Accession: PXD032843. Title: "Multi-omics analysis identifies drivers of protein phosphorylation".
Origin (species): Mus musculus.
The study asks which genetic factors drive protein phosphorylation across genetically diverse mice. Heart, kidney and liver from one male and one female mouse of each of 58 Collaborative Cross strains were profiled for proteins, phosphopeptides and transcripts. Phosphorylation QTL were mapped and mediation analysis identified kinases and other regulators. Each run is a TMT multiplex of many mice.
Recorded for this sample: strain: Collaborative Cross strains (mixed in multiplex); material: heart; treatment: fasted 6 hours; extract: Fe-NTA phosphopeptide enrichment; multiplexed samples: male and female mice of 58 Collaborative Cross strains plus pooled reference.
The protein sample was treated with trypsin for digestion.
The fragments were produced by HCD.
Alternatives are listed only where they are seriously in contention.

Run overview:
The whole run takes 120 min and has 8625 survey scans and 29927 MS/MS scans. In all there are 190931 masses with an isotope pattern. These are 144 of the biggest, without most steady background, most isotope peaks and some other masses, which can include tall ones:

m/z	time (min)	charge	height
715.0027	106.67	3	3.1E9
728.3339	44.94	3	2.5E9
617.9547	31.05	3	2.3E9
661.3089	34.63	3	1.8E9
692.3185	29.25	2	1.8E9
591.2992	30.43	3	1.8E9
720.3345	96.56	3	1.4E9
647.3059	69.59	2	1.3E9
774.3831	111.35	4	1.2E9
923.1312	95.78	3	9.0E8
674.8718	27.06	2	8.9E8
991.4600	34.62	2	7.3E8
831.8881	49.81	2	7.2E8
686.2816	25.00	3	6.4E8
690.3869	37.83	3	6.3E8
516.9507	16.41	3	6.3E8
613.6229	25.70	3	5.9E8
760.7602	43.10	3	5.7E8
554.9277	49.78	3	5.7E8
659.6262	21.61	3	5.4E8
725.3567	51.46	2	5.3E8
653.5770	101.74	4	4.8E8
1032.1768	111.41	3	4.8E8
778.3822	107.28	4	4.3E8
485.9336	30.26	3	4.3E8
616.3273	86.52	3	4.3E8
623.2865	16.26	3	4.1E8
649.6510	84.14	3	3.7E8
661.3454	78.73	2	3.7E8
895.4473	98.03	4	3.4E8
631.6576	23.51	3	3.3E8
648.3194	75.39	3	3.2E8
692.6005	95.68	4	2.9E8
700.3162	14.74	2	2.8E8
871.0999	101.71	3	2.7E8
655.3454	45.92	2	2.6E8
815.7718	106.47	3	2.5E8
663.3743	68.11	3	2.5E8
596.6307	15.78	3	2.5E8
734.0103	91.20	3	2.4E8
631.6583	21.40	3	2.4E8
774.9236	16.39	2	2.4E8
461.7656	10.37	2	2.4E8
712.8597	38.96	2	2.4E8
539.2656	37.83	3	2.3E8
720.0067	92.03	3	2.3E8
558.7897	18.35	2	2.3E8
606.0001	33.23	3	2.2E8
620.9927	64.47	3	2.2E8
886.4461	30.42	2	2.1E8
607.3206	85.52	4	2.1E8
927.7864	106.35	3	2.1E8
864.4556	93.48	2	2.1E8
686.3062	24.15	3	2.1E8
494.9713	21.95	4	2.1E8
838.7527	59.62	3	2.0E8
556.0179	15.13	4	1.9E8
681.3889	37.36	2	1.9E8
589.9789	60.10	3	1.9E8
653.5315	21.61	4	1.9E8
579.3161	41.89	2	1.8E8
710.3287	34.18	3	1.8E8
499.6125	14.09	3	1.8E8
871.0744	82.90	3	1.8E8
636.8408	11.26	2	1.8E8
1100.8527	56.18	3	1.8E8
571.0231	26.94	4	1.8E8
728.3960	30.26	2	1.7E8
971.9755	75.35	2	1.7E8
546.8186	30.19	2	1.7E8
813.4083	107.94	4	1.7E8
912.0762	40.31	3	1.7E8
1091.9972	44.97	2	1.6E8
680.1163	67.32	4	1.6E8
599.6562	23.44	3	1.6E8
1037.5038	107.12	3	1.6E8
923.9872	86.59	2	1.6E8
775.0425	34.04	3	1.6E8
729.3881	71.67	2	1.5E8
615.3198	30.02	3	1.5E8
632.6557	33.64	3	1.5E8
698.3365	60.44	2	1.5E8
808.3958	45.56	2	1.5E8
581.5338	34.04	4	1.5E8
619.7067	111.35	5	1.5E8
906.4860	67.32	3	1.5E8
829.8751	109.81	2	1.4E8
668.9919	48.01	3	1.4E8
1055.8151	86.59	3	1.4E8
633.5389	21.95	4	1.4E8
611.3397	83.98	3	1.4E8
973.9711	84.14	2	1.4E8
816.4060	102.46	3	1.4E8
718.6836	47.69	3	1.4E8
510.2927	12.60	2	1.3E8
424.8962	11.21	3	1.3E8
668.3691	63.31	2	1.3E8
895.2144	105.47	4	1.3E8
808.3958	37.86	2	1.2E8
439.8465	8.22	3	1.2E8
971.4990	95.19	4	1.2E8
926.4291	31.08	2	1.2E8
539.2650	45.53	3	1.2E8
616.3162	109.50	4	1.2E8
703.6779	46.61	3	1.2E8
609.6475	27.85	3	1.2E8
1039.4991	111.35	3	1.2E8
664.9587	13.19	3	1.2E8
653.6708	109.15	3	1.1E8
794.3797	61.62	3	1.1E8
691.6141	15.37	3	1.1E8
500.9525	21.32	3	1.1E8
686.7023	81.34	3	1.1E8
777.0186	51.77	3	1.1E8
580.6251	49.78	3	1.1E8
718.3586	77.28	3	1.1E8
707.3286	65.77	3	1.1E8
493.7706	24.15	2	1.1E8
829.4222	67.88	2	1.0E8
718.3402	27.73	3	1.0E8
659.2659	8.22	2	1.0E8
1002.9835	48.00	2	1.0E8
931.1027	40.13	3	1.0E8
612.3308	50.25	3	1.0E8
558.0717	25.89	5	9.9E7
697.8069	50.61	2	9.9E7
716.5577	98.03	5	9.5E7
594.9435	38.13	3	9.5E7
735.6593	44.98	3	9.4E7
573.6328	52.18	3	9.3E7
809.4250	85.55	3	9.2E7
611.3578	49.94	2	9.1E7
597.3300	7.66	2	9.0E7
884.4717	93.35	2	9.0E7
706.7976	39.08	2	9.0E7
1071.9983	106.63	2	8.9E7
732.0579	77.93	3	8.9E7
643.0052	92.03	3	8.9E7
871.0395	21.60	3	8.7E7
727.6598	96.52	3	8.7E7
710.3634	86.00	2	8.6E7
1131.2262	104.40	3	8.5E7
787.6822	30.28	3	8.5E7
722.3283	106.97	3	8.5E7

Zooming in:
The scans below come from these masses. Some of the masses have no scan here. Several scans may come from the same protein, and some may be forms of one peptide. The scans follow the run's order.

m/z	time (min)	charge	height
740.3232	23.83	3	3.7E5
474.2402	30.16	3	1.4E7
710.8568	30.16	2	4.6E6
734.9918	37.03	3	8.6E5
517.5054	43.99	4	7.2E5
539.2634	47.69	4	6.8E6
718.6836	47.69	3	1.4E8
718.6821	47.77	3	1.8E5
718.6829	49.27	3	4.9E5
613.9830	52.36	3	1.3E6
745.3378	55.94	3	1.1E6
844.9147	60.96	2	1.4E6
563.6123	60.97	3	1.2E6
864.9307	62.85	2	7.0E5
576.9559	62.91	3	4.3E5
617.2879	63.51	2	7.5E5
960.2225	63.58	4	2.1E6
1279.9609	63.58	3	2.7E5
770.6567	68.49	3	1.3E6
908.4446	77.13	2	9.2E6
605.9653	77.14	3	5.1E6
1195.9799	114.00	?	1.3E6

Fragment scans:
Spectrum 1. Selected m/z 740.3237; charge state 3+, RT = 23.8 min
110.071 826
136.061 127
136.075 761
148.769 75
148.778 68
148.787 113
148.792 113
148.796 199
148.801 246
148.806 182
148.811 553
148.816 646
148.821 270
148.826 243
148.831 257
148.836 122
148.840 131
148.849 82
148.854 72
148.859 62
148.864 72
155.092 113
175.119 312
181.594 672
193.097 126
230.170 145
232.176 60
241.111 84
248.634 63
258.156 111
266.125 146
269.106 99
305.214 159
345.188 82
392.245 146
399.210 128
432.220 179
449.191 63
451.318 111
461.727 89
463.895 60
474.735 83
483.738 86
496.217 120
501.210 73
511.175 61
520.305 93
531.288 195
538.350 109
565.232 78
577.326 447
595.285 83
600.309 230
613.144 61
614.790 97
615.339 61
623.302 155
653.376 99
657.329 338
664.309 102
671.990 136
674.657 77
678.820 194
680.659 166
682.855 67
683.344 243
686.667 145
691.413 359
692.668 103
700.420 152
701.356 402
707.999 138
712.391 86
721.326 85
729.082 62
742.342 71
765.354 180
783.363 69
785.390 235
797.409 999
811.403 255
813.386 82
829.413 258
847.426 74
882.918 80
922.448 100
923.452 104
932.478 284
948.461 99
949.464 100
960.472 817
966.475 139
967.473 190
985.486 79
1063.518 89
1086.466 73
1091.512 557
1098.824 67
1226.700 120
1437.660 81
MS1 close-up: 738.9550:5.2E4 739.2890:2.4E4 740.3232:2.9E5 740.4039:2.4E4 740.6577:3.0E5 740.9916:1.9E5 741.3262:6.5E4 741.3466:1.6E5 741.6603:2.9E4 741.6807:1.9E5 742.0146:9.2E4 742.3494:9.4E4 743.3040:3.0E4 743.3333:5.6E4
Peptide: (tmtpro)-SQGYGYMHQTS(ph)VSSM(ox)R, 0.90; (tmtpro)-SQGYGYMHQT(ph)SVSSM(ox)R, 0.05
Source protein: Nebulette (Nebl, B7ZCI2)
Peak assignments for the leading candidate: {"y1": 175.12, "y4": 496.22, "y5": 595.29, "b1": 392.25, "b2": 520.31, "b3": 577.33, "b5": 797.41, "b6": 960.47, "b7": 1091.51, "b8(2+)": 614.79, "b9(2+)": 678.82, "y2-64": 258.16, "y3-64": 345.19, "y4-64": 432.22, "y5-64": 531.29, "y6-98": 664.31, "y7-98": 765.35, "b12-98(2+)": 813.39, "a6": 932.48, "a7": 1063.52, "immonium H": 110.07, "immonium Y": 136.08, "tag ion": 305.21}

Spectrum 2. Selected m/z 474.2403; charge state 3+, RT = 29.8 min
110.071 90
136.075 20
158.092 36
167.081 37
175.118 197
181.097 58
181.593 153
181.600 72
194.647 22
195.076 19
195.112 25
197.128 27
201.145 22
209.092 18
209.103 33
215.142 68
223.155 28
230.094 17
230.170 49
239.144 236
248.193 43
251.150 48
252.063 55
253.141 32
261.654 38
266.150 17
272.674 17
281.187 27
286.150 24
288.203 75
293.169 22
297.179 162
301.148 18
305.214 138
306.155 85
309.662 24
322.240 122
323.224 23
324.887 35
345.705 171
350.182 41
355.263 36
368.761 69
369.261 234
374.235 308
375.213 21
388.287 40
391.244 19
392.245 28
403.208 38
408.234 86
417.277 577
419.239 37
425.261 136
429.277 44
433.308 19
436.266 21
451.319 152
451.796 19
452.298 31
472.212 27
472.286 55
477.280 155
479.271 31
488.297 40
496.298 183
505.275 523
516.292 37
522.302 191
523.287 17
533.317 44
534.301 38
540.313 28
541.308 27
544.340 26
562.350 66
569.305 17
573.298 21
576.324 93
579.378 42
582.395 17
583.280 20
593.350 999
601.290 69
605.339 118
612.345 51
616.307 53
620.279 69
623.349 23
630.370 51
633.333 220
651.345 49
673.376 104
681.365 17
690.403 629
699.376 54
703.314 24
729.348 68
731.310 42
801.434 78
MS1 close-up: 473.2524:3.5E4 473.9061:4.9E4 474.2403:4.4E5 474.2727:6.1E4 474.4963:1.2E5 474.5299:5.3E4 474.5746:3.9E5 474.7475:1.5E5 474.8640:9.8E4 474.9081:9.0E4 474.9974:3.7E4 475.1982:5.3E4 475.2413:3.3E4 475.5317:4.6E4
Peptide: (tmtpro)-S(ph)MQPPAHLR, 0.99
Source protein: Nebulette (Nebl, B7ZCI2)
Peak assignments: {"y1": 175.12, "y2": 288.20, "y3": 425.26, "y4": 496.30, "y5": 593.35, "y5(2+)": 297.18, "y6": 690.40, "y6(2+)": 345.71, "b1": 472.21, "b3": 731.31, "y1-17": 158.09, "y3-17": 408.23, "y4-17": 479.27, "y5-17": 576.32, "y6-17": 673.38, "y7-17": 801.43, "b2-98": 505.28, "b3-98": 633.33, "a3": 703.31, "int(PP)": 195.11, "int(AH)": 209.10, "int(HL-28)": 223.16, "int(HL)": 251.15, "int(PPA)": 266.15, "int(PAH)": 306.16, "int(PPAH)": 403.21, "int(PAHL)": 419.24, "int(PPAHL)": 516.29, "immonium H": 110.07, "tag ion": 305.21}

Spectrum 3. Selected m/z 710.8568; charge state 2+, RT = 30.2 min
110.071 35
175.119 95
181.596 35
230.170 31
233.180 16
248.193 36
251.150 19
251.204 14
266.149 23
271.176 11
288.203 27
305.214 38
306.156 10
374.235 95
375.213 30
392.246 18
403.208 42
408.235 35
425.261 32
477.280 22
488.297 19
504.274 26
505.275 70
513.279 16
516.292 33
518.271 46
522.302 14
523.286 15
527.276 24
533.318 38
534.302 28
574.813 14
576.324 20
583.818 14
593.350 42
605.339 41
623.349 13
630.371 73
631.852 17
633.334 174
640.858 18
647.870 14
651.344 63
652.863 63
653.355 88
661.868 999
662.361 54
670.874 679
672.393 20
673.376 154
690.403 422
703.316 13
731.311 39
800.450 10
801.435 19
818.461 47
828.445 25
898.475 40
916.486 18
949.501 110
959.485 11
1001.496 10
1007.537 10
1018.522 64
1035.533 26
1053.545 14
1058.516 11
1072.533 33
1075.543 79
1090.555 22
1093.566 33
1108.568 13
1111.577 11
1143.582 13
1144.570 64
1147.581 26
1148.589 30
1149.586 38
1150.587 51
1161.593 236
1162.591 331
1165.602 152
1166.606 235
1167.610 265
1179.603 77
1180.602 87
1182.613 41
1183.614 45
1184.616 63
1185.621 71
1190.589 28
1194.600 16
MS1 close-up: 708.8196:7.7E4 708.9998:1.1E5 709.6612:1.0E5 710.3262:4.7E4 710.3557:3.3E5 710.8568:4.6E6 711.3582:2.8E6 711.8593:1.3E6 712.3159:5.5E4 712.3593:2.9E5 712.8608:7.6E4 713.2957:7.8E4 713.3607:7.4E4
Same neutral mass as scan 2, in a different charge state and at about the same time. Shared peaks include scan 2's b3, y1, y2, y3, y5 and y6.
Peptide: (tmtpro)-S(ph)MQPPAHLR, 0.99
Source protein: Nebulette (Nebl, B7ZCI2)
Peak assignments: {"y1": 175.12, "y2": 288.20, "y3": 425.26, "y5": 593.35, "y6": 690.40, "y7": 818.46, "y8": 949.50, "b3": 731.31, "y2-17": 271.18, "y3-17": 408.24, "y5-17": 576.32, "y6-17": 673.38, "y7-17": 801.44, "b2-98": 505.28, "b3-98": 633.33, "b6-98": 898.48, "b7-98": 1035.53, "b7-98(2+)": 518.27, "b8-98(2+)": 574.81, "a3": 703.32, "parent-98(2+)": 661.87, "int(PPA)": 266.15, "int(PAH)": 306.16, "int(PPAH)": 403.21, "int(PPAHL)": 516.29, "immonium H": 110.07, "tag ion": 305.21}

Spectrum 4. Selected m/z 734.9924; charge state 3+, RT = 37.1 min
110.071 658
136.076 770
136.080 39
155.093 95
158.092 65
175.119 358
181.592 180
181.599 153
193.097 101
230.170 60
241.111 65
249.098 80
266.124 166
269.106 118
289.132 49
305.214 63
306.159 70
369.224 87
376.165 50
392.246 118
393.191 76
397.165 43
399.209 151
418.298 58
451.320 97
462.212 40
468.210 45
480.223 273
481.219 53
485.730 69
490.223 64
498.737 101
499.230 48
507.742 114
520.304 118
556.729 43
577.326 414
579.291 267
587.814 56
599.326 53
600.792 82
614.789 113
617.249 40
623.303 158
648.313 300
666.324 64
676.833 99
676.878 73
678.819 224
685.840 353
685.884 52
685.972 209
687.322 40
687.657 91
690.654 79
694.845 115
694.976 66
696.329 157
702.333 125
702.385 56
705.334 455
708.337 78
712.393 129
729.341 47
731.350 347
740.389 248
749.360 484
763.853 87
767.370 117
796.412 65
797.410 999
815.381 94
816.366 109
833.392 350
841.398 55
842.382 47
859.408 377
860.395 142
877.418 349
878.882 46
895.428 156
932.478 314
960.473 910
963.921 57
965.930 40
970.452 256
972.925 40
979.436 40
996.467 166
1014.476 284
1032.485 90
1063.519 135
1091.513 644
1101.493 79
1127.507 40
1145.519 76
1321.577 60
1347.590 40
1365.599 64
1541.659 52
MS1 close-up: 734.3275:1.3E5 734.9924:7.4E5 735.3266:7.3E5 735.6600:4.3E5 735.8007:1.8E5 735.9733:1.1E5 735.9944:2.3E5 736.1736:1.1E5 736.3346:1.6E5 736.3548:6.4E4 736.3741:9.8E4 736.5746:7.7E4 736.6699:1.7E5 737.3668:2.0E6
Against scan 1, the neutral mass is about 15.99 Da lighter. Recurring here: that scan's b2, b3, b5, b6, b7, b8(2+), b9(2+) and y1. Moved by the same mass: scan 1's y4 to 480.22, y5 to 579.29.
Peptide: (tmtpro)-SQGYGYMHQTS(ph)VSSMR, 0.90; (tmtpro)-SQGYGYMHQT(ph)SVSSMR, 0.05
Source protein: Nebulette (Nebl, B7ZCI2)
Peak assignments for the leading candidate: {"y1": 175.12, "y2": 306.16, "y3": 393.19, "y4": 480.22, "y5": 579.29, "y9(2+)": 556.73, "b1": 392.25, "b2": 520.30, "b3": 577.33, "b4": 740.39, "b5": 797.41, "b6": 960.47, "b7": 1091.51, "b8(2+)": 614.79, "b9(2+)": 678.82, "b10(2+)": 729.34, "y1-17": 158.09, "y2-17": 289.13, "y3-17": 376.17, "y4-18": 462.21, "y6-98": 648.31, "y7-98": 749.36, "y8-98": 877.42, "y9-98": 1014.48, "y9-98(2+)": 507.74, "y10-98": 1145.52, "y12-98": 1365.60, "b11-98(2+)": 763.85, "a4": 712.39, "a6": 932.48, "a7": 1063.52, "parent-98(3+)": 702.33, "int(MH-28)": 241.11, "int(HQ)": 266.12, "int(MH)": 269.11, "int(MHQ)": 397.17, "immonium H": 110.07, "immonium Y": 136.08, "tag ion": 305.21}

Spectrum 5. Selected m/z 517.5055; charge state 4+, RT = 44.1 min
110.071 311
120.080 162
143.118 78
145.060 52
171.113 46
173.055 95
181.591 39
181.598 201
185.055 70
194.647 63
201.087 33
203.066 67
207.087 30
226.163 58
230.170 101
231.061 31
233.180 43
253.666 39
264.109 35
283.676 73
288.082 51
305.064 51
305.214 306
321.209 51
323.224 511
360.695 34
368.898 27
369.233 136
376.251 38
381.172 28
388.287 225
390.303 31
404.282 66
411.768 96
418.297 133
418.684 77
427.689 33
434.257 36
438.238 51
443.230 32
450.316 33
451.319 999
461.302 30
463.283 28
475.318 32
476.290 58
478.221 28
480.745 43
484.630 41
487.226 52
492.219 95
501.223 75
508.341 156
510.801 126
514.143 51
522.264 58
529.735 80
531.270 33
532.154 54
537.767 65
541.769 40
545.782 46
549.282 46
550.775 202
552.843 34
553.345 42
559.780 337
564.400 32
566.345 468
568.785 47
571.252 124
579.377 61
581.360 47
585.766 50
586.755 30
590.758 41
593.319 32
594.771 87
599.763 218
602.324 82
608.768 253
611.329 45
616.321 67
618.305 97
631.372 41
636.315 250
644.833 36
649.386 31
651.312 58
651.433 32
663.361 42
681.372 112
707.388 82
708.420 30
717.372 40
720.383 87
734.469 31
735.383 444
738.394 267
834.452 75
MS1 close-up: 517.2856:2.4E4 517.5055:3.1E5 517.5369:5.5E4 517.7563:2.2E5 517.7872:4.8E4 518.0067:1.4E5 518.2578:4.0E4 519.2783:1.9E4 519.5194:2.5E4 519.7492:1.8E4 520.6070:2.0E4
Peptide: (tmtpro)-HSGS(ph)TFGTGLGDDK(tmtpro), 0.50; (tmtpro)-HS(ph)GSTFGTGLGDDK(tmtpro), 0.25; (tmtpro)-HSGST(ph)FGTGLGDDK(tmtpro), 0.25
Source protein: Nebulette (Nebl, B7ZCI2)
Peak assignments for the leading candidate: {"y1": 451.32, "y1(2+)": 226.16, "y2": 566.35, "y2(2+)": 283.68, "y3": 681.37, "y4": 738.39, "b5(2+)": 427.69, "b6(2+)": 501.22, "b7(2+)": 529.74, "b9(2+)": 608.77, "y3-18": 663.36, "y4-18": 720.38, "y4-18(2+)": 360.70, "y5-17": 834.45, "b5-18(2+)": 418.68, "b6-18(2+)": 492.22, "b7-98(2+)": 480.75, "b8-98(2+)": 531.27, "b8-18(2+)": 571.25, "b9-98(2+)": 559.78, "b9-18(2+)": 599.76, "b10-98(2+)": 616.32, "b11-98(2+)": 644.83, "int(GL-28)": 143.12, "int(SG)": 145.06, "int(GL)": 171.11, "int(GD)": 173.06, "int(DD-28)": 203.07, "int(DD)": 231.06, "int(GDD)": 288.08, "immonium H": 110.07, "immonium F": 120.08, "tag ion": 305.21}

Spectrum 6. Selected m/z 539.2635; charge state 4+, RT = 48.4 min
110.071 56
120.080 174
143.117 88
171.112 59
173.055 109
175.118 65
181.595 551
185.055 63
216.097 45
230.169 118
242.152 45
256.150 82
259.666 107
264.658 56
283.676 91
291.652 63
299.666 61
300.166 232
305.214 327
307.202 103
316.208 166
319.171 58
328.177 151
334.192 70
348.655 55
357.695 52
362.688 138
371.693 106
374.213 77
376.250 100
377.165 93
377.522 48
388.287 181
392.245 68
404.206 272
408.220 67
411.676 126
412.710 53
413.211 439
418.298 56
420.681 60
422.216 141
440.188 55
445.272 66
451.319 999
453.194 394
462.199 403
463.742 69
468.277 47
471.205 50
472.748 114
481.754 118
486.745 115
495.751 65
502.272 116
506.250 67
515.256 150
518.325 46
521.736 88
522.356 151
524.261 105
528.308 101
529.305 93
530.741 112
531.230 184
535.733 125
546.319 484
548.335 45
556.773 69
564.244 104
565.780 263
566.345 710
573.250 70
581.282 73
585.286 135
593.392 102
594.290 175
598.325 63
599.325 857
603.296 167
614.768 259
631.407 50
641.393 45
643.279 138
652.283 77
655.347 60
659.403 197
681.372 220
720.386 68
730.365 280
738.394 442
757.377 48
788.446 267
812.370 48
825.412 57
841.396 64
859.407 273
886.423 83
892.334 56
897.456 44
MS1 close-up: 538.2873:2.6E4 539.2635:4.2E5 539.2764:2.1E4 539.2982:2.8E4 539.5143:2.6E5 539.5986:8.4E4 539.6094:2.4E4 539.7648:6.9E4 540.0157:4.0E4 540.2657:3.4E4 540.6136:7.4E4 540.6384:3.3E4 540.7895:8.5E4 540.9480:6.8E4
Peptide: (tmtpro)-SHS(ph)GSTFGTGLGDDK(tmtpro), 0.85; (tmtpro)-S(ph)HSGSTFGTGLGDDK(tmtpro), 0.10
Source protein: Nebulette (Nebl, B7ZCI2)
Peak assignments for the leading candidate: {"y1": 451.32, "y2": 566.35, "y2(2+)": 283.68, "y3": 681.37, "y4": 738.39, "b1": 392.25, "b2": 529.31, "b3(2+)": 348.66, "b4(2+)": 377.17, "b5(2+)": 420.68, "b6(2+)": 471.21, "b8(2+)": 573.25, "b10(2+)": 652.28, "y2-18": 548.34, "y4-18": 720.39, "b2-18(2+)": 256.15, "b3-98": 598.33, "b3-98(2+)": 299.67, "b4-98": 655.35, "b4-98(2+)": 328.18, "b5-98(2+)": 371.69, "b5-18(2+)": 411.68, "b6-98(2+)": 422.22, "b6-18(2+)": 462.20, "b7-98(2+)": 495.75, "b7-18(2+)": 535.73, "b8-98(2+)": 524.26, "b8-18(2+)": 564.24, "b9-18(2+)": 614.77, "b10-98(2+)": 603.30, "b10-18(2+)": 643.28, "int(GTG)": 216.10, "immonium H": 110.07, "immonium F": 120.08, "tag ion": 305.21}

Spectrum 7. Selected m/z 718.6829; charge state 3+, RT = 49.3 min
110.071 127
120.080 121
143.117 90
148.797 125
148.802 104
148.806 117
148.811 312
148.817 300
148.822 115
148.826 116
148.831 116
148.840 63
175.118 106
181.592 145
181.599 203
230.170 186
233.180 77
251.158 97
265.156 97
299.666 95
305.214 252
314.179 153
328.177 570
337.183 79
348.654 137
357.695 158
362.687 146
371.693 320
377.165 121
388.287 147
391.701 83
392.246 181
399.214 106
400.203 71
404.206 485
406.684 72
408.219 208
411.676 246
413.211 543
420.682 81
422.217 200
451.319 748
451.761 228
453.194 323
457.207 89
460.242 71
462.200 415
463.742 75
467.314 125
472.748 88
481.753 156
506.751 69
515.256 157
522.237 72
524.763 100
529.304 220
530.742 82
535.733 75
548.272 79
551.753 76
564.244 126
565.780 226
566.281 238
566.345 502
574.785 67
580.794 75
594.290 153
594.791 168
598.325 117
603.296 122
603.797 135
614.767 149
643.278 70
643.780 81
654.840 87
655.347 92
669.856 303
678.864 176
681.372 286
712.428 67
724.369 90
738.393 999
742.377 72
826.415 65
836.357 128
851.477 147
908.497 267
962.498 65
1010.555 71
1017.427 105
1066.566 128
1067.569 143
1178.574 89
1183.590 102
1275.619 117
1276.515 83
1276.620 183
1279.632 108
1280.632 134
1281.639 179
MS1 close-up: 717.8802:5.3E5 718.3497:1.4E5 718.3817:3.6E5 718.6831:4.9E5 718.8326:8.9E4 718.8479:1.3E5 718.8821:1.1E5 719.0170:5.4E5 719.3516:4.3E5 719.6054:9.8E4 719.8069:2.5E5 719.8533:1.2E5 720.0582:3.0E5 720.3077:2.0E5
Same neutral mass as scan 6, at another charge. The peaks in common include scan 6's b2, b3(2+), b4(2+), b5(2+), y1, y2, y3 and y4.
Peptide: (tmtpro)-SHS(ph)GSTFGTGLGDDK(tmtpro), 0.98
Source protein: Nebulette (Nebl, B7ZCI2)
Peak assignments: {"y1": 451.32, "y2": 566.35, "y3": 681.37, "y4": 738.39, "y5": 851.48, "y6": 908.50, "y8": 1066.57, "b1": 392.25, "b2": 529.30, "b2(2+)": 265.16, "b3(2+)": 348.65, "b4(2+)": 377.17, "b5(2+)": 420.68, "b3-98": 598.33, "b3-98(2+)": 299.67, "b4-98": 655.35, "b4-98(2+)": 328.18, "b5-98": 742.38, "b5-98(2+)": 371.69, "b5-18(2+)": 411.68, "b6-98(2+)": 422.22, "b6-18(2+)": 462.20, "b7-18(2+)": 535.73, "b8-18(2+)": 564.24, "b9-98(2+)": 574.79, "b9-18(2+)": 614.77, "b10-98(2+)": 603.30, "b10-18(2+)": 643.28, "immonium H": 110.07, "immonium F": 120.08, "tag ion": 305.21, "b10-98(2+) 13C": 603.80, "b10-18(2+) 13C": 643.78, "y8 13C": 1067.57}

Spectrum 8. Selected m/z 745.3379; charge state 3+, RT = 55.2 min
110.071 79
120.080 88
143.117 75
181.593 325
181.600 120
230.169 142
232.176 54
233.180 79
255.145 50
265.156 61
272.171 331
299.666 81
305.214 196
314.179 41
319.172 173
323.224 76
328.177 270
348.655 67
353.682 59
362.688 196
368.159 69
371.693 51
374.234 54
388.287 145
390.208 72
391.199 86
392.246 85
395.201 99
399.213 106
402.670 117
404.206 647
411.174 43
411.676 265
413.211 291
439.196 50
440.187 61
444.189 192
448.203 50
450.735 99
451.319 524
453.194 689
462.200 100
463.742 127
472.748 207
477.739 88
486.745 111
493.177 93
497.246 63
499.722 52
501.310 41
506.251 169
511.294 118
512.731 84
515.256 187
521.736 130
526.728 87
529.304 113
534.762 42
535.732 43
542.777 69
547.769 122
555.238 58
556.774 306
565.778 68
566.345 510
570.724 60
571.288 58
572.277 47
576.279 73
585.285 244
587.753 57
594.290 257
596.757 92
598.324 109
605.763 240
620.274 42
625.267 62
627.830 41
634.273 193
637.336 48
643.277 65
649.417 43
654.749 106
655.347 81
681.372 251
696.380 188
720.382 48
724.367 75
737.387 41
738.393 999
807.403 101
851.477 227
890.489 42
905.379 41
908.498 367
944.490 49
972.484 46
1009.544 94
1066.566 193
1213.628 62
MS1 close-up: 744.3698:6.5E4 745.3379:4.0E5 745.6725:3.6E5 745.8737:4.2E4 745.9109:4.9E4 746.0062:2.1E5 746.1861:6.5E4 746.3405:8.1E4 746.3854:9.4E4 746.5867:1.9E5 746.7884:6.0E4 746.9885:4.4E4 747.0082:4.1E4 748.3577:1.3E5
Relative to scan 7, this peptide measures about 79.96 Da heavier. The peaks in common include that scan's b3(2+), y1, y2, y3, y4, y5, y6 and y8.
Peptide: (tmtpro)-SHS(ph)GS(ph)TFGTGLGDDK(tmtpro), 0.85; (tmtpro)-SHS(ph)GST(ph)FGTGLGDDK(tmtpro), 0.10
Source protein: Nebulette (Nebl, B7ZCI2)
Peak assignments for the leading candidate: {"y1": 451.32, "y2": 566.35, "y3": 681.37, "y4": 738.39, "y5": 851.48, "y6": 908.50, "y7": 1009.54, "y8": 1066.57, "y9": 1213.63, "b1": 392.25, "b2": 529.30, "b2(2+)": 265.16, "b3(2+)": 348.66, "y4-18": 720.38, "y6-18": 890.49, "b2-18": 511.29, "b3-98": 598.32, "b3-98(2+)": 299.67, "b4-98": 655.35, "b4-98(2+)": 328.18, "b4-18(2+)": 368.16, "b5-98(2+)": 411.68, "b6-98(2+)": 462.20, "b7-98(2+)": 535.73, "b9-18(2+)": 654.75, "b10-98(2+)": 643.28, "a2": 501.31, "immonium H": 110.07, "immonium F": 120.08, "tag ion": 305.21}

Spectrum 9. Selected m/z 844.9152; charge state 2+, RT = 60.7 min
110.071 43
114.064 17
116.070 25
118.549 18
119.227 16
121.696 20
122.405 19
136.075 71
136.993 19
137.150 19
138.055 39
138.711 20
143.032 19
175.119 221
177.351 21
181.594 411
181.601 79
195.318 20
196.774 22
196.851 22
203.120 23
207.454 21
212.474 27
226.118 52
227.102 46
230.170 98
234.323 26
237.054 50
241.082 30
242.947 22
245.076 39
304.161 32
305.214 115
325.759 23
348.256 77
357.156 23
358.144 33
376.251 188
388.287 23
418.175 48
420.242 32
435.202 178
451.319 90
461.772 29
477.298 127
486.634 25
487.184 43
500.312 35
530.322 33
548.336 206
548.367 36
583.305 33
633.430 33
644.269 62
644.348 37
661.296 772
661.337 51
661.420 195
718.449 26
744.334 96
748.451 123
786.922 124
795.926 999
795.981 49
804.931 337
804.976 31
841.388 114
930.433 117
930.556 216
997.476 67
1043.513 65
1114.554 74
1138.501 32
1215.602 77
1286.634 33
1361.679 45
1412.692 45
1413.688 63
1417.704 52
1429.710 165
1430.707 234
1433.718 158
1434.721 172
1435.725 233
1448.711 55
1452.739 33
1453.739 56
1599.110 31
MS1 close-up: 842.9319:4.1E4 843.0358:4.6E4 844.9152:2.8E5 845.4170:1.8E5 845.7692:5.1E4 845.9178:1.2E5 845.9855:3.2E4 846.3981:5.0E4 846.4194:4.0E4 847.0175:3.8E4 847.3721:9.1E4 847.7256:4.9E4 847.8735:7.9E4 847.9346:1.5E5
Peptide: (tmtpro)-ATALSVT(ph)PEMER, 0.99
Source protein: Nebulette (Nebl, B7ZCI2)
Peak assignments: {"y1": 175.12, "y2": 304.16, "y3": 435.20, "y5": 661.30, "b1": 376.25, "b2": 477.30, "b3": 548.34, "b4": 661.42, "b5": 748.45, "y3-17": 418.18, "y5-17": 644.27, "y6-98": 744.33, "y8-98": 930.43, "y9-98": 1043.51, "y10-98": 1114.55, "y11-98": 1215.60, "b3-18": 530.32, "b7-98": 930.56, "a1": 348.26, "parent-98(2+)": 795.93, "int(PE)": 227.10, "int(PEM)": 358.14, "int(PEME)": 487.18, "tag ion": 305.21}

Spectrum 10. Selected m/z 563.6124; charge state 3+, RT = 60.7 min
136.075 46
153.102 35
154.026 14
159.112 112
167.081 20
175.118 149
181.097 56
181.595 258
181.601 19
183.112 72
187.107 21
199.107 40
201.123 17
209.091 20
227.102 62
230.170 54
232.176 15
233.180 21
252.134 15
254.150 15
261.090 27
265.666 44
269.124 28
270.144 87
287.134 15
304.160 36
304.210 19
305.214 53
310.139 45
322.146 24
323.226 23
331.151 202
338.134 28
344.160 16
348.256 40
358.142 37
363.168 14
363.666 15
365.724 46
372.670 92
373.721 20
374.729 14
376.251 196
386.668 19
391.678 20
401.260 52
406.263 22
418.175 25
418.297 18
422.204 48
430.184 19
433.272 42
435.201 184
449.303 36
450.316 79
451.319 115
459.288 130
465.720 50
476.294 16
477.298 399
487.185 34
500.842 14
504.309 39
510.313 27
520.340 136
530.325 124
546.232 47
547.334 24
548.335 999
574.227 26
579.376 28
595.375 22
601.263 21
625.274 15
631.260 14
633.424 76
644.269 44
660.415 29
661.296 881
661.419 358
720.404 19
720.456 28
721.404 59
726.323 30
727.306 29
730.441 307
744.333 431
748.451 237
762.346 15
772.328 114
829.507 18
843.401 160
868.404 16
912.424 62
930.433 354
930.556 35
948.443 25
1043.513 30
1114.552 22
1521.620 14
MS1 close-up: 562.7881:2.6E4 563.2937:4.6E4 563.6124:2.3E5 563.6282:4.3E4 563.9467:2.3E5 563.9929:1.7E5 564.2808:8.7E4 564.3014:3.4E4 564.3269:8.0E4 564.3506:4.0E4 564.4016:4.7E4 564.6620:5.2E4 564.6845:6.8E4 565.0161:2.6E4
The same neutral mass as scan 9, at another charge and at about the same time. Shared peaks include that scan's b2, b3, b4, b5, y1, y2, y3 and y5.
Peptide: (tmtpro)-ATALSVT(ph)PEMER, 0.99
Source protein: Nebulette (Nebl, B7ZCI2)
Peak assignments: {"y1": 175.12, "y2": 304.16, "y3": 435.20, "y5": 661.30, "y5(2+)": 331.15, "b1": 376.25, "b2": 477.30, "b3": 548.34, "b4": 661.42, "b5": 748.45, "y2-17": 287.13, "y3-17": 418.18, "y4-18": 546.23, "y5-17": 644.27, "y5-18(2+)": 322.15, "y6-98": 744.33, "y6-98(2+)": 372.67, "y7-98": 843.40, "y7-98(2+)": 422.20, "y8-98": 930.43, "y8-98(2+)": 465.72, "y9-98": 1043.51, "y10-98": 1114.55, "b2-18": 459.29, "b3-18": 530.33, "b5-18": 730.44, "b6-18": 829.51, "b7-98": 930.56, "a1": 348.26, "a2": 449.30, "a3": 520.34, "a4": 633.42, "a5": 720.46, "int(SV-28)": 159.11, "int(LS-18)": 183.11, "int(SV)": 187.11, "int(PE-28)": 199.11, "int(LS)": 201.12, "int(PE-18)": 209.09, "int(PE)": 227.10, "int(EM)": 261.09, "int(PEM)": 358.14, "int(PEME)": 487.19, "tag ion": 305.21}

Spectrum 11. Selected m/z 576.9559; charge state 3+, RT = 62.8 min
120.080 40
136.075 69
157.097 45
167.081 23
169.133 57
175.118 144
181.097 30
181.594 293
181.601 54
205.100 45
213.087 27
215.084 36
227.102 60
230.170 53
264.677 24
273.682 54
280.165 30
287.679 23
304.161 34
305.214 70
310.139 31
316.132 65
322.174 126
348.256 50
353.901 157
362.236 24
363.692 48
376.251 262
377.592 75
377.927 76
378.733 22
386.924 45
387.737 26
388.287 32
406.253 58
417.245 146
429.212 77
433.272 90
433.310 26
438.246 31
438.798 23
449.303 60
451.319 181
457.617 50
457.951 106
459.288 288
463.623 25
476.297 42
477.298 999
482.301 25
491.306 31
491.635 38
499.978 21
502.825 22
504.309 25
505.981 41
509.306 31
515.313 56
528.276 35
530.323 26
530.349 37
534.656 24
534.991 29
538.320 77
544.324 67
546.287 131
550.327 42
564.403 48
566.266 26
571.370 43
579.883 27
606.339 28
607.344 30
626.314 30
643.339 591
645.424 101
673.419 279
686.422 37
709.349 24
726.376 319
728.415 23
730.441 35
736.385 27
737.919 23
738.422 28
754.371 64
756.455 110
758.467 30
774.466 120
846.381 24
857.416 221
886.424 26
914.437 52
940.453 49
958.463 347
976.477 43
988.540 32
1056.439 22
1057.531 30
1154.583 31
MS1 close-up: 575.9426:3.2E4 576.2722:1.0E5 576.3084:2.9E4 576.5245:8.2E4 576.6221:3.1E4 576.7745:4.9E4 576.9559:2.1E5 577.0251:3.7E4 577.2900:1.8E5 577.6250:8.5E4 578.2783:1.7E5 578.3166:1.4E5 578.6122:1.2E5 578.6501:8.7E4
Peptide: (tmtpro)-ATPVTMT(ph)PEIER, 0.99
Source protein: Nebulette (Nebl, B7ZCI2)
Peak assignments: {"y1": 175.12, "y2": 304.16, "y3": 417.25, "y4": 546.29, "y5": 643.34, "y5(2+)": 322.17, "y8": 1056.44, "b1": 376.25, "b2": 477.30, "b4": 673.42, "b5": 774.47, "y4-18": 528.28, "y5-17": 626.31, "y6-98": 726.38, "y6-98(2+)": 363.69, "y7-98": 857.42, "y7-98(2+)": 429.21, "y8-98": 958.46, "y9-98": 1057.53, "y10-98": 1154.58, "b2-18": 459.29, "b5-18": 756.46, "b7-98": 988.54, "a1": 348.26, "a2": 449.30, "a4": 645.42, "int(PE)": 227.10, "tag ion": 305.21}

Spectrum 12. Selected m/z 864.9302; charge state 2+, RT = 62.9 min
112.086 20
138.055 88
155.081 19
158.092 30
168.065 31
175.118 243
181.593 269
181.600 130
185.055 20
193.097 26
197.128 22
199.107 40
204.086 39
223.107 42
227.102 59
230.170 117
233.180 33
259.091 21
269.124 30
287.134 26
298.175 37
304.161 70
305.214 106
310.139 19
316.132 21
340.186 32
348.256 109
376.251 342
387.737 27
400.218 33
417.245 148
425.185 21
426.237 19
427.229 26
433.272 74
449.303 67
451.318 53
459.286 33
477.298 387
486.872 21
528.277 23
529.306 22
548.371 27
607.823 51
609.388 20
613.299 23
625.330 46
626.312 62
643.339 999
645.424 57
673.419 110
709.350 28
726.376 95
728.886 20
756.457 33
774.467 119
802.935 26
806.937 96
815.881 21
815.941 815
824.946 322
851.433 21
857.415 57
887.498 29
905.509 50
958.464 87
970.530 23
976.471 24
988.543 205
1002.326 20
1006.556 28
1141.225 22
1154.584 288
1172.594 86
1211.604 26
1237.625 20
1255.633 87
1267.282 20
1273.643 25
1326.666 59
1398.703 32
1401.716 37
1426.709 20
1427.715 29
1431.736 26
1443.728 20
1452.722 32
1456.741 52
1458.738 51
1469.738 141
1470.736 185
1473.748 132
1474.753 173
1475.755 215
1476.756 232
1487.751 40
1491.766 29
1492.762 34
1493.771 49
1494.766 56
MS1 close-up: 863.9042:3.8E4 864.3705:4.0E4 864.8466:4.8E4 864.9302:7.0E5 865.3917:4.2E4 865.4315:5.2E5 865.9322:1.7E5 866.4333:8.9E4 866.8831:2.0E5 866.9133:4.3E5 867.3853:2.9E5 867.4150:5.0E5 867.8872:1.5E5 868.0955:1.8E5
Same neutral mass as scan 11, in a different charge state and at about the same time. Shared peaks include that scan's b1, b2, b4, b5, y1, y2, y3 and y5.
Peptide: (tmtpro)-ATPVTMT(ph)PEIER, 0.99
Source protein: Nebulette (Nebl, B7ZCI2)
Peak assignments: {"y1": 175.12, "y2": 304.16, "y3": 417.25, "y5": 643.34, "b1": 376.25, "b2": 477.30, "b4": 673.42, "b5": 774.47, "b6": 905.51, "y1-17": 158.09, "y2-17": 287.13, "y3-17": 400.22, "y4-18": 528.28, "y5-18": 625.33, "y5-17": 626.31, "y6-98": 726.38, "y7-98": 857.42, "y8-98": 958.46, "y10-98": 1154.58, "y11-98": 1255.63, "b2-18": 459.29, "b5-18": 756.46, "b6-18": 887.50, "b7-98": 988.54, "a1": 348.26, "a2": 449.30, "a4": 645.42, "parent-98(2+)": 815.94, "int(PV)": 197.13, "int(TP)": 199.11, "int(PE)": 227.10, "int(TPV)": 298.18, "int(PEI)": 340.19, "immonium R-17": 112.09, "tag ion": 305.21}

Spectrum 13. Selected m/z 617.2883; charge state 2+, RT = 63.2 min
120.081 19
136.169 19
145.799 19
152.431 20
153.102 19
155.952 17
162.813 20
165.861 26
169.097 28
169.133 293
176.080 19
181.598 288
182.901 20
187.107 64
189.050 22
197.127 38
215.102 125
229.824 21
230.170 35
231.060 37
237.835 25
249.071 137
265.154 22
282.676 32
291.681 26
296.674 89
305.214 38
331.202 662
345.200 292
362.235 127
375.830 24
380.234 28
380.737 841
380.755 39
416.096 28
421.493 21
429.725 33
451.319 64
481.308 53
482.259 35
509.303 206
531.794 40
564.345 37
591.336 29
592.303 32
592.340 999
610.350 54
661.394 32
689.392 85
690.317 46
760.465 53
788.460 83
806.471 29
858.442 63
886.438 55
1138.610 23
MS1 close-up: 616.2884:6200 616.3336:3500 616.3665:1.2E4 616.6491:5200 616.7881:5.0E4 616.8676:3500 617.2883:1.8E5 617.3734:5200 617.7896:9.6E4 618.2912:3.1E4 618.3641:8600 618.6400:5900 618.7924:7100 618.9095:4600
Peptide: (tmtpro)-GFT(ph)PVVDD, 0.99
Source protein: Nebulette (Nebl, B7ZCI2)
Peak assignments: {"y2": 249.07, "b1": 362.24, "b2": 509.30, "b3": 690.32, "b5": 886.44, "y2-18": 231.06, "b3-98": 592.34, "b4-98": 689.39, "b5-98": 788.46, "a2": 481.31, "a5": 858.44, "immonium F": 120.08, "tag ion": 305.21}

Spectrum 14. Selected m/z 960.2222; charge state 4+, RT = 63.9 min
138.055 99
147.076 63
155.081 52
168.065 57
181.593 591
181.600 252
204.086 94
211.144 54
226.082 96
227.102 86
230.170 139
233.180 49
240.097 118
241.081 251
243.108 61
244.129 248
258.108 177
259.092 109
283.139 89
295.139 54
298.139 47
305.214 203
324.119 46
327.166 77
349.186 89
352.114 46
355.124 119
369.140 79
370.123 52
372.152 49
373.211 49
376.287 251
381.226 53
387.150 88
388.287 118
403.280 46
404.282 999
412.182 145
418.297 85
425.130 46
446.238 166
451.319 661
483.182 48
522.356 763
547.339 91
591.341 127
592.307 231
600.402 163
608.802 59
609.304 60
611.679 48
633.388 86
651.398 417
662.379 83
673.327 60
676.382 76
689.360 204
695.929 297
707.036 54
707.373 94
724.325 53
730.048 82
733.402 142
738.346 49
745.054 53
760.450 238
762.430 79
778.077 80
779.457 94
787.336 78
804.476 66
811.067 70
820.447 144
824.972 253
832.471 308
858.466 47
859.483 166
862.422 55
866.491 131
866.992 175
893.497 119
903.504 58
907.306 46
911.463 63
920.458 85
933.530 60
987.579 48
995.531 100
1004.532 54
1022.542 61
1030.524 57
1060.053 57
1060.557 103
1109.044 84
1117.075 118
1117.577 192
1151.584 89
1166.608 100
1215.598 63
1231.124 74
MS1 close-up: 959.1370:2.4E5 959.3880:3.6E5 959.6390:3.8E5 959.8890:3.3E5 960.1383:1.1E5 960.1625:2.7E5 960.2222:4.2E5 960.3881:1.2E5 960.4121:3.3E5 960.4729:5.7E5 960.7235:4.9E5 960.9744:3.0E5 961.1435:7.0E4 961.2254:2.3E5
Peptide: (tmtpro)-VPVSGDVK(tmtpro)EET(ph)EEENVEQEENQEAK(tmtpro), 0.99
Source protein: Nebulette (Nebl, B7ZCI2)
Peak assignments: {"y1": 451.32, "y2": 522.36, "y3": 651.40, "y4": 779.46, "y5": 893.50, "y6": 1022.54, "y7": 1151.58, "b1": 404.28, "b3": 600.40, "b6": 859.48, "b8(2+)": 695.93, "b9(2+)": 760.45, "b10(2+)": 824.97, "b14(2+)": 1109.04, "b16(2+)": 1215.60, "y3-18": 633.39, "y4-17": 762.43, "y4-18(2+)": 381.23, "y6-18": 1004.53, "b11-98(2+)": 866.49, "b13-98(2+)": 995.53, "b14-98(2+)": 1060.05, "b15-98(2+)": 1117.08, "b16-98(2+)": 1166.61, "b17-98(2+)": 1231.12, "a1": 376.29, "int(EQ-18)": 240.10, "int(EE-18)": 241.08, "int(NQ)": 243.11, "int(VSG)": 244.13, "int(EQ)": 258.11, "int(EE)": 259.09, "int(EQE-18)": 369.14, "int(ENQ)": 372.15, "int(EQE)": 387.15, "tag ion": 305.21, "b11-98(2+) 13C": 866.99, "b14-98(2+) 13C": 1060.56, "b15-98(2+) 13C": 1117.58}

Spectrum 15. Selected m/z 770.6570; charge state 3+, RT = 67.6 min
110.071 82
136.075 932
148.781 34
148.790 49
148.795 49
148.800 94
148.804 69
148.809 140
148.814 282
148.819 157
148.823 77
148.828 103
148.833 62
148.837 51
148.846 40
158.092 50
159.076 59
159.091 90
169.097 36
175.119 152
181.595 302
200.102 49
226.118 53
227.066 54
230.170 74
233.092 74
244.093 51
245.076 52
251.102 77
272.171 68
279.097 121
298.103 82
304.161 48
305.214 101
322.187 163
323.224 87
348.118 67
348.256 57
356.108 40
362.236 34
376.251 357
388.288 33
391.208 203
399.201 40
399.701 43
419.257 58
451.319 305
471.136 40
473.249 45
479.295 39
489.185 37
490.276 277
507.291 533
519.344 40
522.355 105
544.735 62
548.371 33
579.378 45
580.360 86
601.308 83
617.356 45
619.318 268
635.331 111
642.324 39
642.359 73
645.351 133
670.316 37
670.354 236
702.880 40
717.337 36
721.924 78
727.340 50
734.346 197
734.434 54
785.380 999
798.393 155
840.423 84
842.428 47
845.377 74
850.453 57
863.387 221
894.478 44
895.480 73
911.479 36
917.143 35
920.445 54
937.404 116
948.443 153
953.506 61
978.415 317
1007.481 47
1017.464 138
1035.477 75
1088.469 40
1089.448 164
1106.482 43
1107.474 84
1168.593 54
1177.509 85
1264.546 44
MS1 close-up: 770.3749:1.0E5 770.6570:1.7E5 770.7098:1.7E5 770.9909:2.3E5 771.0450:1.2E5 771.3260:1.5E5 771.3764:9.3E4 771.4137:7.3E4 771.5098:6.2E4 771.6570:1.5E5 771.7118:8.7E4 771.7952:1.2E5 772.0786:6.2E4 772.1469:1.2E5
Peptide: (tmtpro)-AMYDYSAQDEDEVS(ph)FR, 0.99
Source protein: Nebulette (Nebl, B7ZCI2)
Peak assignments: {"y1": 175.12, "y2": 322.19, "y3": 489.19, "b1": 376.25, "b2": 507.29, "b3": 670.35, "b4": 785.38, "b5": 948.44, "b6": 1035.48, "y1-17": 158.09, "y3-98": 391.21, "y4-98": 490.28, "y5-98": 619.32, "y6-98": 734.35, "y7-98": 863.39, "y8-98": 978.42, "y9-98": 1106.48, "y10-98": 1177.51, "y11-98": 1264.55, "b6-18": 1017.46, "a1": 348.26, "a2": 479.30, "a3": 642.36, "a5": 920.45, "a6": 1007.48, "int(SA)": 159.08, "int(AQ)": 200.10, "int(DE-18)": 227.07, "int(YS-18)": 233.09, "int(QD)": 244.09, "int(DE)": 245.08, "int(YS)": 251.10, "int(YD)": 279.10, "immonium Y": 136.08, "tag ion": 305.21}

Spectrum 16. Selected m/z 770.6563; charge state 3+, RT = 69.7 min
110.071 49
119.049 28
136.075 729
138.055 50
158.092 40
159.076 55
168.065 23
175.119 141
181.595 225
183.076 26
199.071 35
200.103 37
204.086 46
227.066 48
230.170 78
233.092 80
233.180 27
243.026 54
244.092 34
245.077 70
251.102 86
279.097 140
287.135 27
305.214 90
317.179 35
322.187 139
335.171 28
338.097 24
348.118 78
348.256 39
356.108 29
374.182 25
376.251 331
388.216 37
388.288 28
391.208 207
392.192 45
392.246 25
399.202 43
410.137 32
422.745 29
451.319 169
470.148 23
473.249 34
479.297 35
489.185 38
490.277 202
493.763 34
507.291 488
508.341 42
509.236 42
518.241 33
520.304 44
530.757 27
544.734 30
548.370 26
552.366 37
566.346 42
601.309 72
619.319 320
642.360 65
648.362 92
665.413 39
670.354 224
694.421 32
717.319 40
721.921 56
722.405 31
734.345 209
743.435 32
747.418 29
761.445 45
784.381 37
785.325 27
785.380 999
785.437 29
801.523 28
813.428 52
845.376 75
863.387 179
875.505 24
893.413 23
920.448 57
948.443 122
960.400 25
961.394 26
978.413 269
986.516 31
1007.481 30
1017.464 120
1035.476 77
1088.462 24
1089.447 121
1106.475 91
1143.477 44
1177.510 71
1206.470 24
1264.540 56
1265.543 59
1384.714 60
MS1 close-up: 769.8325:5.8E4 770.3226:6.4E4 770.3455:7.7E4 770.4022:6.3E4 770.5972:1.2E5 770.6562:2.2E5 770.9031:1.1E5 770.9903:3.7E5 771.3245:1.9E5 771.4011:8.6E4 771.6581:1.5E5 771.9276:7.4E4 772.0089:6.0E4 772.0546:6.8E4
The same precursor as scan 15, but 2 min later. Recurring here: that scan's b2, b3, b4, b5, b6, y1, y2 and y3.
Peptide: (tmtpro)-AMYDYSAQDEDEVS(ph)FR, 0.99
Source protein: Nebulette (Nebl, B7ZCI2)
Peak assignments: {"y1": 175.12, "y2": 322.19, "y3": 489.19, "b1": 376.25, "b2": 507.29, "b3": 670.35, "b4": 785.38, "b5": 948.44, "b6": 1035.48, "y1-17": 158.09, "y3-98": 391.21, "y4-98": 490.28, "y5-98": 619.32, "y6-98": 734.35, "y7-98": 863.39, "y8-98": 978.41, "y9-98": 1106.48, "y10-98": 1177.51, "y11-98": 1264.54, "b6-18": 1017.46, "a1": 348.26, "a2": 479.30, "a3": 642.36, "a5": 920.45, "a6": 1007.48, "int(SA)": 159.08, "int(AQ)": 200.10, "int(DE-18)": 227.07, "int(YS-18)": 233.09, "int(QD)": 244.09, "int(DE)": 245.08, "int(YS)": 251.10, "int(YD)": 279.10, "int(SAQ)": 287.14, "int(MYD)": 410.14, "immonium Y": 136.08, "tag ion": 305.21, "y11-98 13C": 1265.54}

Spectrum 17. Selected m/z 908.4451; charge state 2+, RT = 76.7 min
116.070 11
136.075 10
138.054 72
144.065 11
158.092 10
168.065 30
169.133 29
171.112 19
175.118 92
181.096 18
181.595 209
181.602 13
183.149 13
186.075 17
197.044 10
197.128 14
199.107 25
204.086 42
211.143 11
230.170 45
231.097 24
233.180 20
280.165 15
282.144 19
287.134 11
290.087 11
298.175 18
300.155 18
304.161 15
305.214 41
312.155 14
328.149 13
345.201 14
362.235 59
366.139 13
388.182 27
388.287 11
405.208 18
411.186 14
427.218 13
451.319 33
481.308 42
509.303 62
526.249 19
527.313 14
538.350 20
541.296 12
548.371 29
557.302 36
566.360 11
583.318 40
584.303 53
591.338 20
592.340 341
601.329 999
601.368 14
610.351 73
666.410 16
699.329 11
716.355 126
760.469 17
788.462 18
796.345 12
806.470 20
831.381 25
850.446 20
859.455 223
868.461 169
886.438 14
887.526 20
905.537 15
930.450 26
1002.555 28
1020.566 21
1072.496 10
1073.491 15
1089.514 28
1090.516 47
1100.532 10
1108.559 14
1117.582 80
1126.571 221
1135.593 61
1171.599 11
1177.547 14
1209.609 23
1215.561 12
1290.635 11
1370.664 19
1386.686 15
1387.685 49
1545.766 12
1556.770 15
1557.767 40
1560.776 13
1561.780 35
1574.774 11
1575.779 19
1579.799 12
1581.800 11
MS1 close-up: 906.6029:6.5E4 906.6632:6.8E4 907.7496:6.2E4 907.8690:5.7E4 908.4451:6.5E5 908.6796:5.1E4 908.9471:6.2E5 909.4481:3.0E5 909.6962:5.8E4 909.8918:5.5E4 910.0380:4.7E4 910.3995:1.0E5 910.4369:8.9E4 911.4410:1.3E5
Against scan 13, this peptide measures about 582.31 Da heavier. The peaks in common include scan 13's b1, b2 and b5. Shifted by that mass: that scan's y2 to 831.38 (y7 here).
Peptide: (tmtpro)-GFT(ph)PVVDDPVTER, 0.99
Source protein: Nebulette (Nebl, B7ZCI2)
Peak assignments: {"y1": 175.12, "y2": 304.16, "y3": 405.21, "y5": 601.33, "y6": 716.36, "y7": 831.38, "y8": 930.45, "y10": 1126.57, "b1": 362.24, "b2": 509.30, "b5": 886.44, "b7": 1100.53, "b8": 1215.56, "y1-17": 158.09, "y2-17": 287.13, "y3-17": 388.18, "y5-18": 583.32, "y5-17": 584.30, "y6-17": 699.33, "y10-18": 1108.56, "y11-98": 1209.61, "b3-98": 592.34, "b5-98": 788.46, "b6-98": 887.53, "b7-98": 1002.56, "b8-98": 1117.58, "a2": 481.31, "parent-98(2+)": 859.46, "int(PV-28)": 169.13, "int(PV)": 197.13, "int(TE)": 231.10, "int(PVT-18)": 280.17, "int(PVT)": 298.18, "int(DPV)": 312.16, "int(PVTE)": 427.22, "int(PVVDD)": 526.25, "tag ion": 305.21}

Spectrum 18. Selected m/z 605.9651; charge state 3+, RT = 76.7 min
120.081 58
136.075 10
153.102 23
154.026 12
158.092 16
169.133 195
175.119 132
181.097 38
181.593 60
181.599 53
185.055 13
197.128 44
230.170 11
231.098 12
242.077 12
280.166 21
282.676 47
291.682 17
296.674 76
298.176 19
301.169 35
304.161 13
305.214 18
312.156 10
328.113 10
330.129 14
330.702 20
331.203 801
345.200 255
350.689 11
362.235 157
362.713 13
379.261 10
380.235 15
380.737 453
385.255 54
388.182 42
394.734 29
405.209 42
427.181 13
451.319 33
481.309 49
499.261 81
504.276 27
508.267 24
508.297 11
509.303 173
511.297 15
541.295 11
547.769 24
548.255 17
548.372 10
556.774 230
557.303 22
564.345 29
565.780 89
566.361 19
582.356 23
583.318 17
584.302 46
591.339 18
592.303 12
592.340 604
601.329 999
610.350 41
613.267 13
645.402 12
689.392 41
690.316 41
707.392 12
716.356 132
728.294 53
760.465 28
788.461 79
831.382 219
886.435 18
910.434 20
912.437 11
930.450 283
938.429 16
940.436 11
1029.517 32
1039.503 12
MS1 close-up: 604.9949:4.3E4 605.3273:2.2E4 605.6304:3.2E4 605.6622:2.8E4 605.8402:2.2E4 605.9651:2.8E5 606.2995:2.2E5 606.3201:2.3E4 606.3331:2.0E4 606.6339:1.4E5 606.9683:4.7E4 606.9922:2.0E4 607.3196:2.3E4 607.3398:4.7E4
The same neutral mass as scan 17, in a different charge state and at about the same time. Shared peaks include that scan's b5, y1, y2, y3, y5, y6, y7 and y8.
Peptide: (tmtpro)-GFT(ph)PVVDDPVTER, 0.99
Source protein: Nebulette (Nebl, B7ZCI2)
Peak assignments: {"y1": 175.12, "y2": 304.16, "y3": 405.21, "y4": 504.28, "y5": 601.33, "y5(2+)": 301.17, "y6": 716.36, "y7": 831.38, "y8": 930.45, "y9": 1029.52, "b1": 362.24, "b2": 509.30, "b3": 690.32, "b5": 886.44, "y1-17": 158.09, "y3-17": 388.18, "y5-18": 583.32, "y5-17": 584.30, "y8-18": 912.44, "b3-98": 592.34, "b4-98": 689.39, "b5-98": 788.46, "a2": 481.31, "int(PV-28)": 169.13, "int(PV)": 197.13, "int(TE)": 231.10, "int(PVT-18)": 280.17, "int(PVT)": 298.18, "int(DPV)": 312.16, "int(DDP)": 328.11, "int(VDD)": 330.13, "int(VDDP)": 427.18, "immonium F": 120.08, "tag ion": 305.21}

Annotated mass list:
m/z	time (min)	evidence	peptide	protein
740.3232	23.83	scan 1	(tmtpro)-SQGYGYMHQTS(ph)VSSM(ox)R (site uncertain)	Nebl
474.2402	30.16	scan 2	(tmtpro)-S(ph)MQPPAHLR	Nebl
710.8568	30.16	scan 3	(tmtpro)-S(ph)MQPPAHLR	Nebl
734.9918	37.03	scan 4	(tmtpro)-SQGYGYMHQTS(ph)VSSMR (site uncertain)	Nebl
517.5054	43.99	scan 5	(tmtpro)-HSGS(ph)TFGTGLGDDK(tmtpro) (site uncertain)	Nebl
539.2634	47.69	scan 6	(tmtpro)-SHS(ph)GSTFGTGLGDDK(tmtpro) (site uncertain)	Nebl
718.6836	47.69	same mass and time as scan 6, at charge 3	(tmtpro)-SHS(ph)GSTFGTGLGDDK(tmtpro) (site uncertain)	Nebl
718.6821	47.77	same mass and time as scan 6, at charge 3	(tmtpro)-SHS(ph)GSTFGTGLGDDK(tmtpro) (site uncertain)	Nebl
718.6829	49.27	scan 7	(tmtpro)-SHS(ph)GSTFGTGLGDDK(tmtpro)	Nebl
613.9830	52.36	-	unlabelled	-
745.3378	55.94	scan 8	(tmtpro)-SHS(ph)GS(ph)TFGTGLGDDK(tmtpro) (site uncertain)	Nebl
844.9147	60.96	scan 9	(tmtpro)-ATALSVT(ph)PEMER	Nebl
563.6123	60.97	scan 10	(tmtpro)-ATALSVT(ph)PEMER	Nebl
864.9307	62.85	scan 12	(tmtpro)-ATPVTMT(ph)PEIER	Nebl
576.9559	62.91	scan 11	(tmtpro)-ATPVTMT(ph)PEIER	Nebl
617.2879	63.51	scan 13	(tmtpro)-GFT(ph)PVVDD	Nebl
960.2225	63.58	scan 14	(tmtpro)-VPVSGDVK(tmtpro)EET(ph)EEENVEQEENQEAK(tmtpro)	Nebl
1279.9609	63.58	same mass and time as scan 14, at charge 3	(tmtpro)-VPVSGDVK(tmtpro)EET(ph)EEENVEQEENQEAK(tmtpro)	Nebl
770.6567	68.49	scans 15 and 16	(tmtpro)-AMYDYSAQDEDEVS(ph)FR	Nebl
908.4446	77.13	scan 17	(tmtpro)-GFT(ph)PVVDDPVTER	Nebl
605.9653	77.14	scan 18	(tmtpro)-GFT(ph)PVVDDPVTER	Nebl
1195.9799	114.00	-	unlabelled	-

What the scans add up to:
- Scans 1, 2, 3, 4, 5, 6, 7, 8, 9, 10, 11, 12, 13, 14, 15, 16, 17 and 18: 10 peptides of Nebulette (Nebl, B7ZCI2). These scans cover residues 3-27, 664-675, 726-737, 796-808, 883-897, 933-957 and 961-976 of its 1014 residues.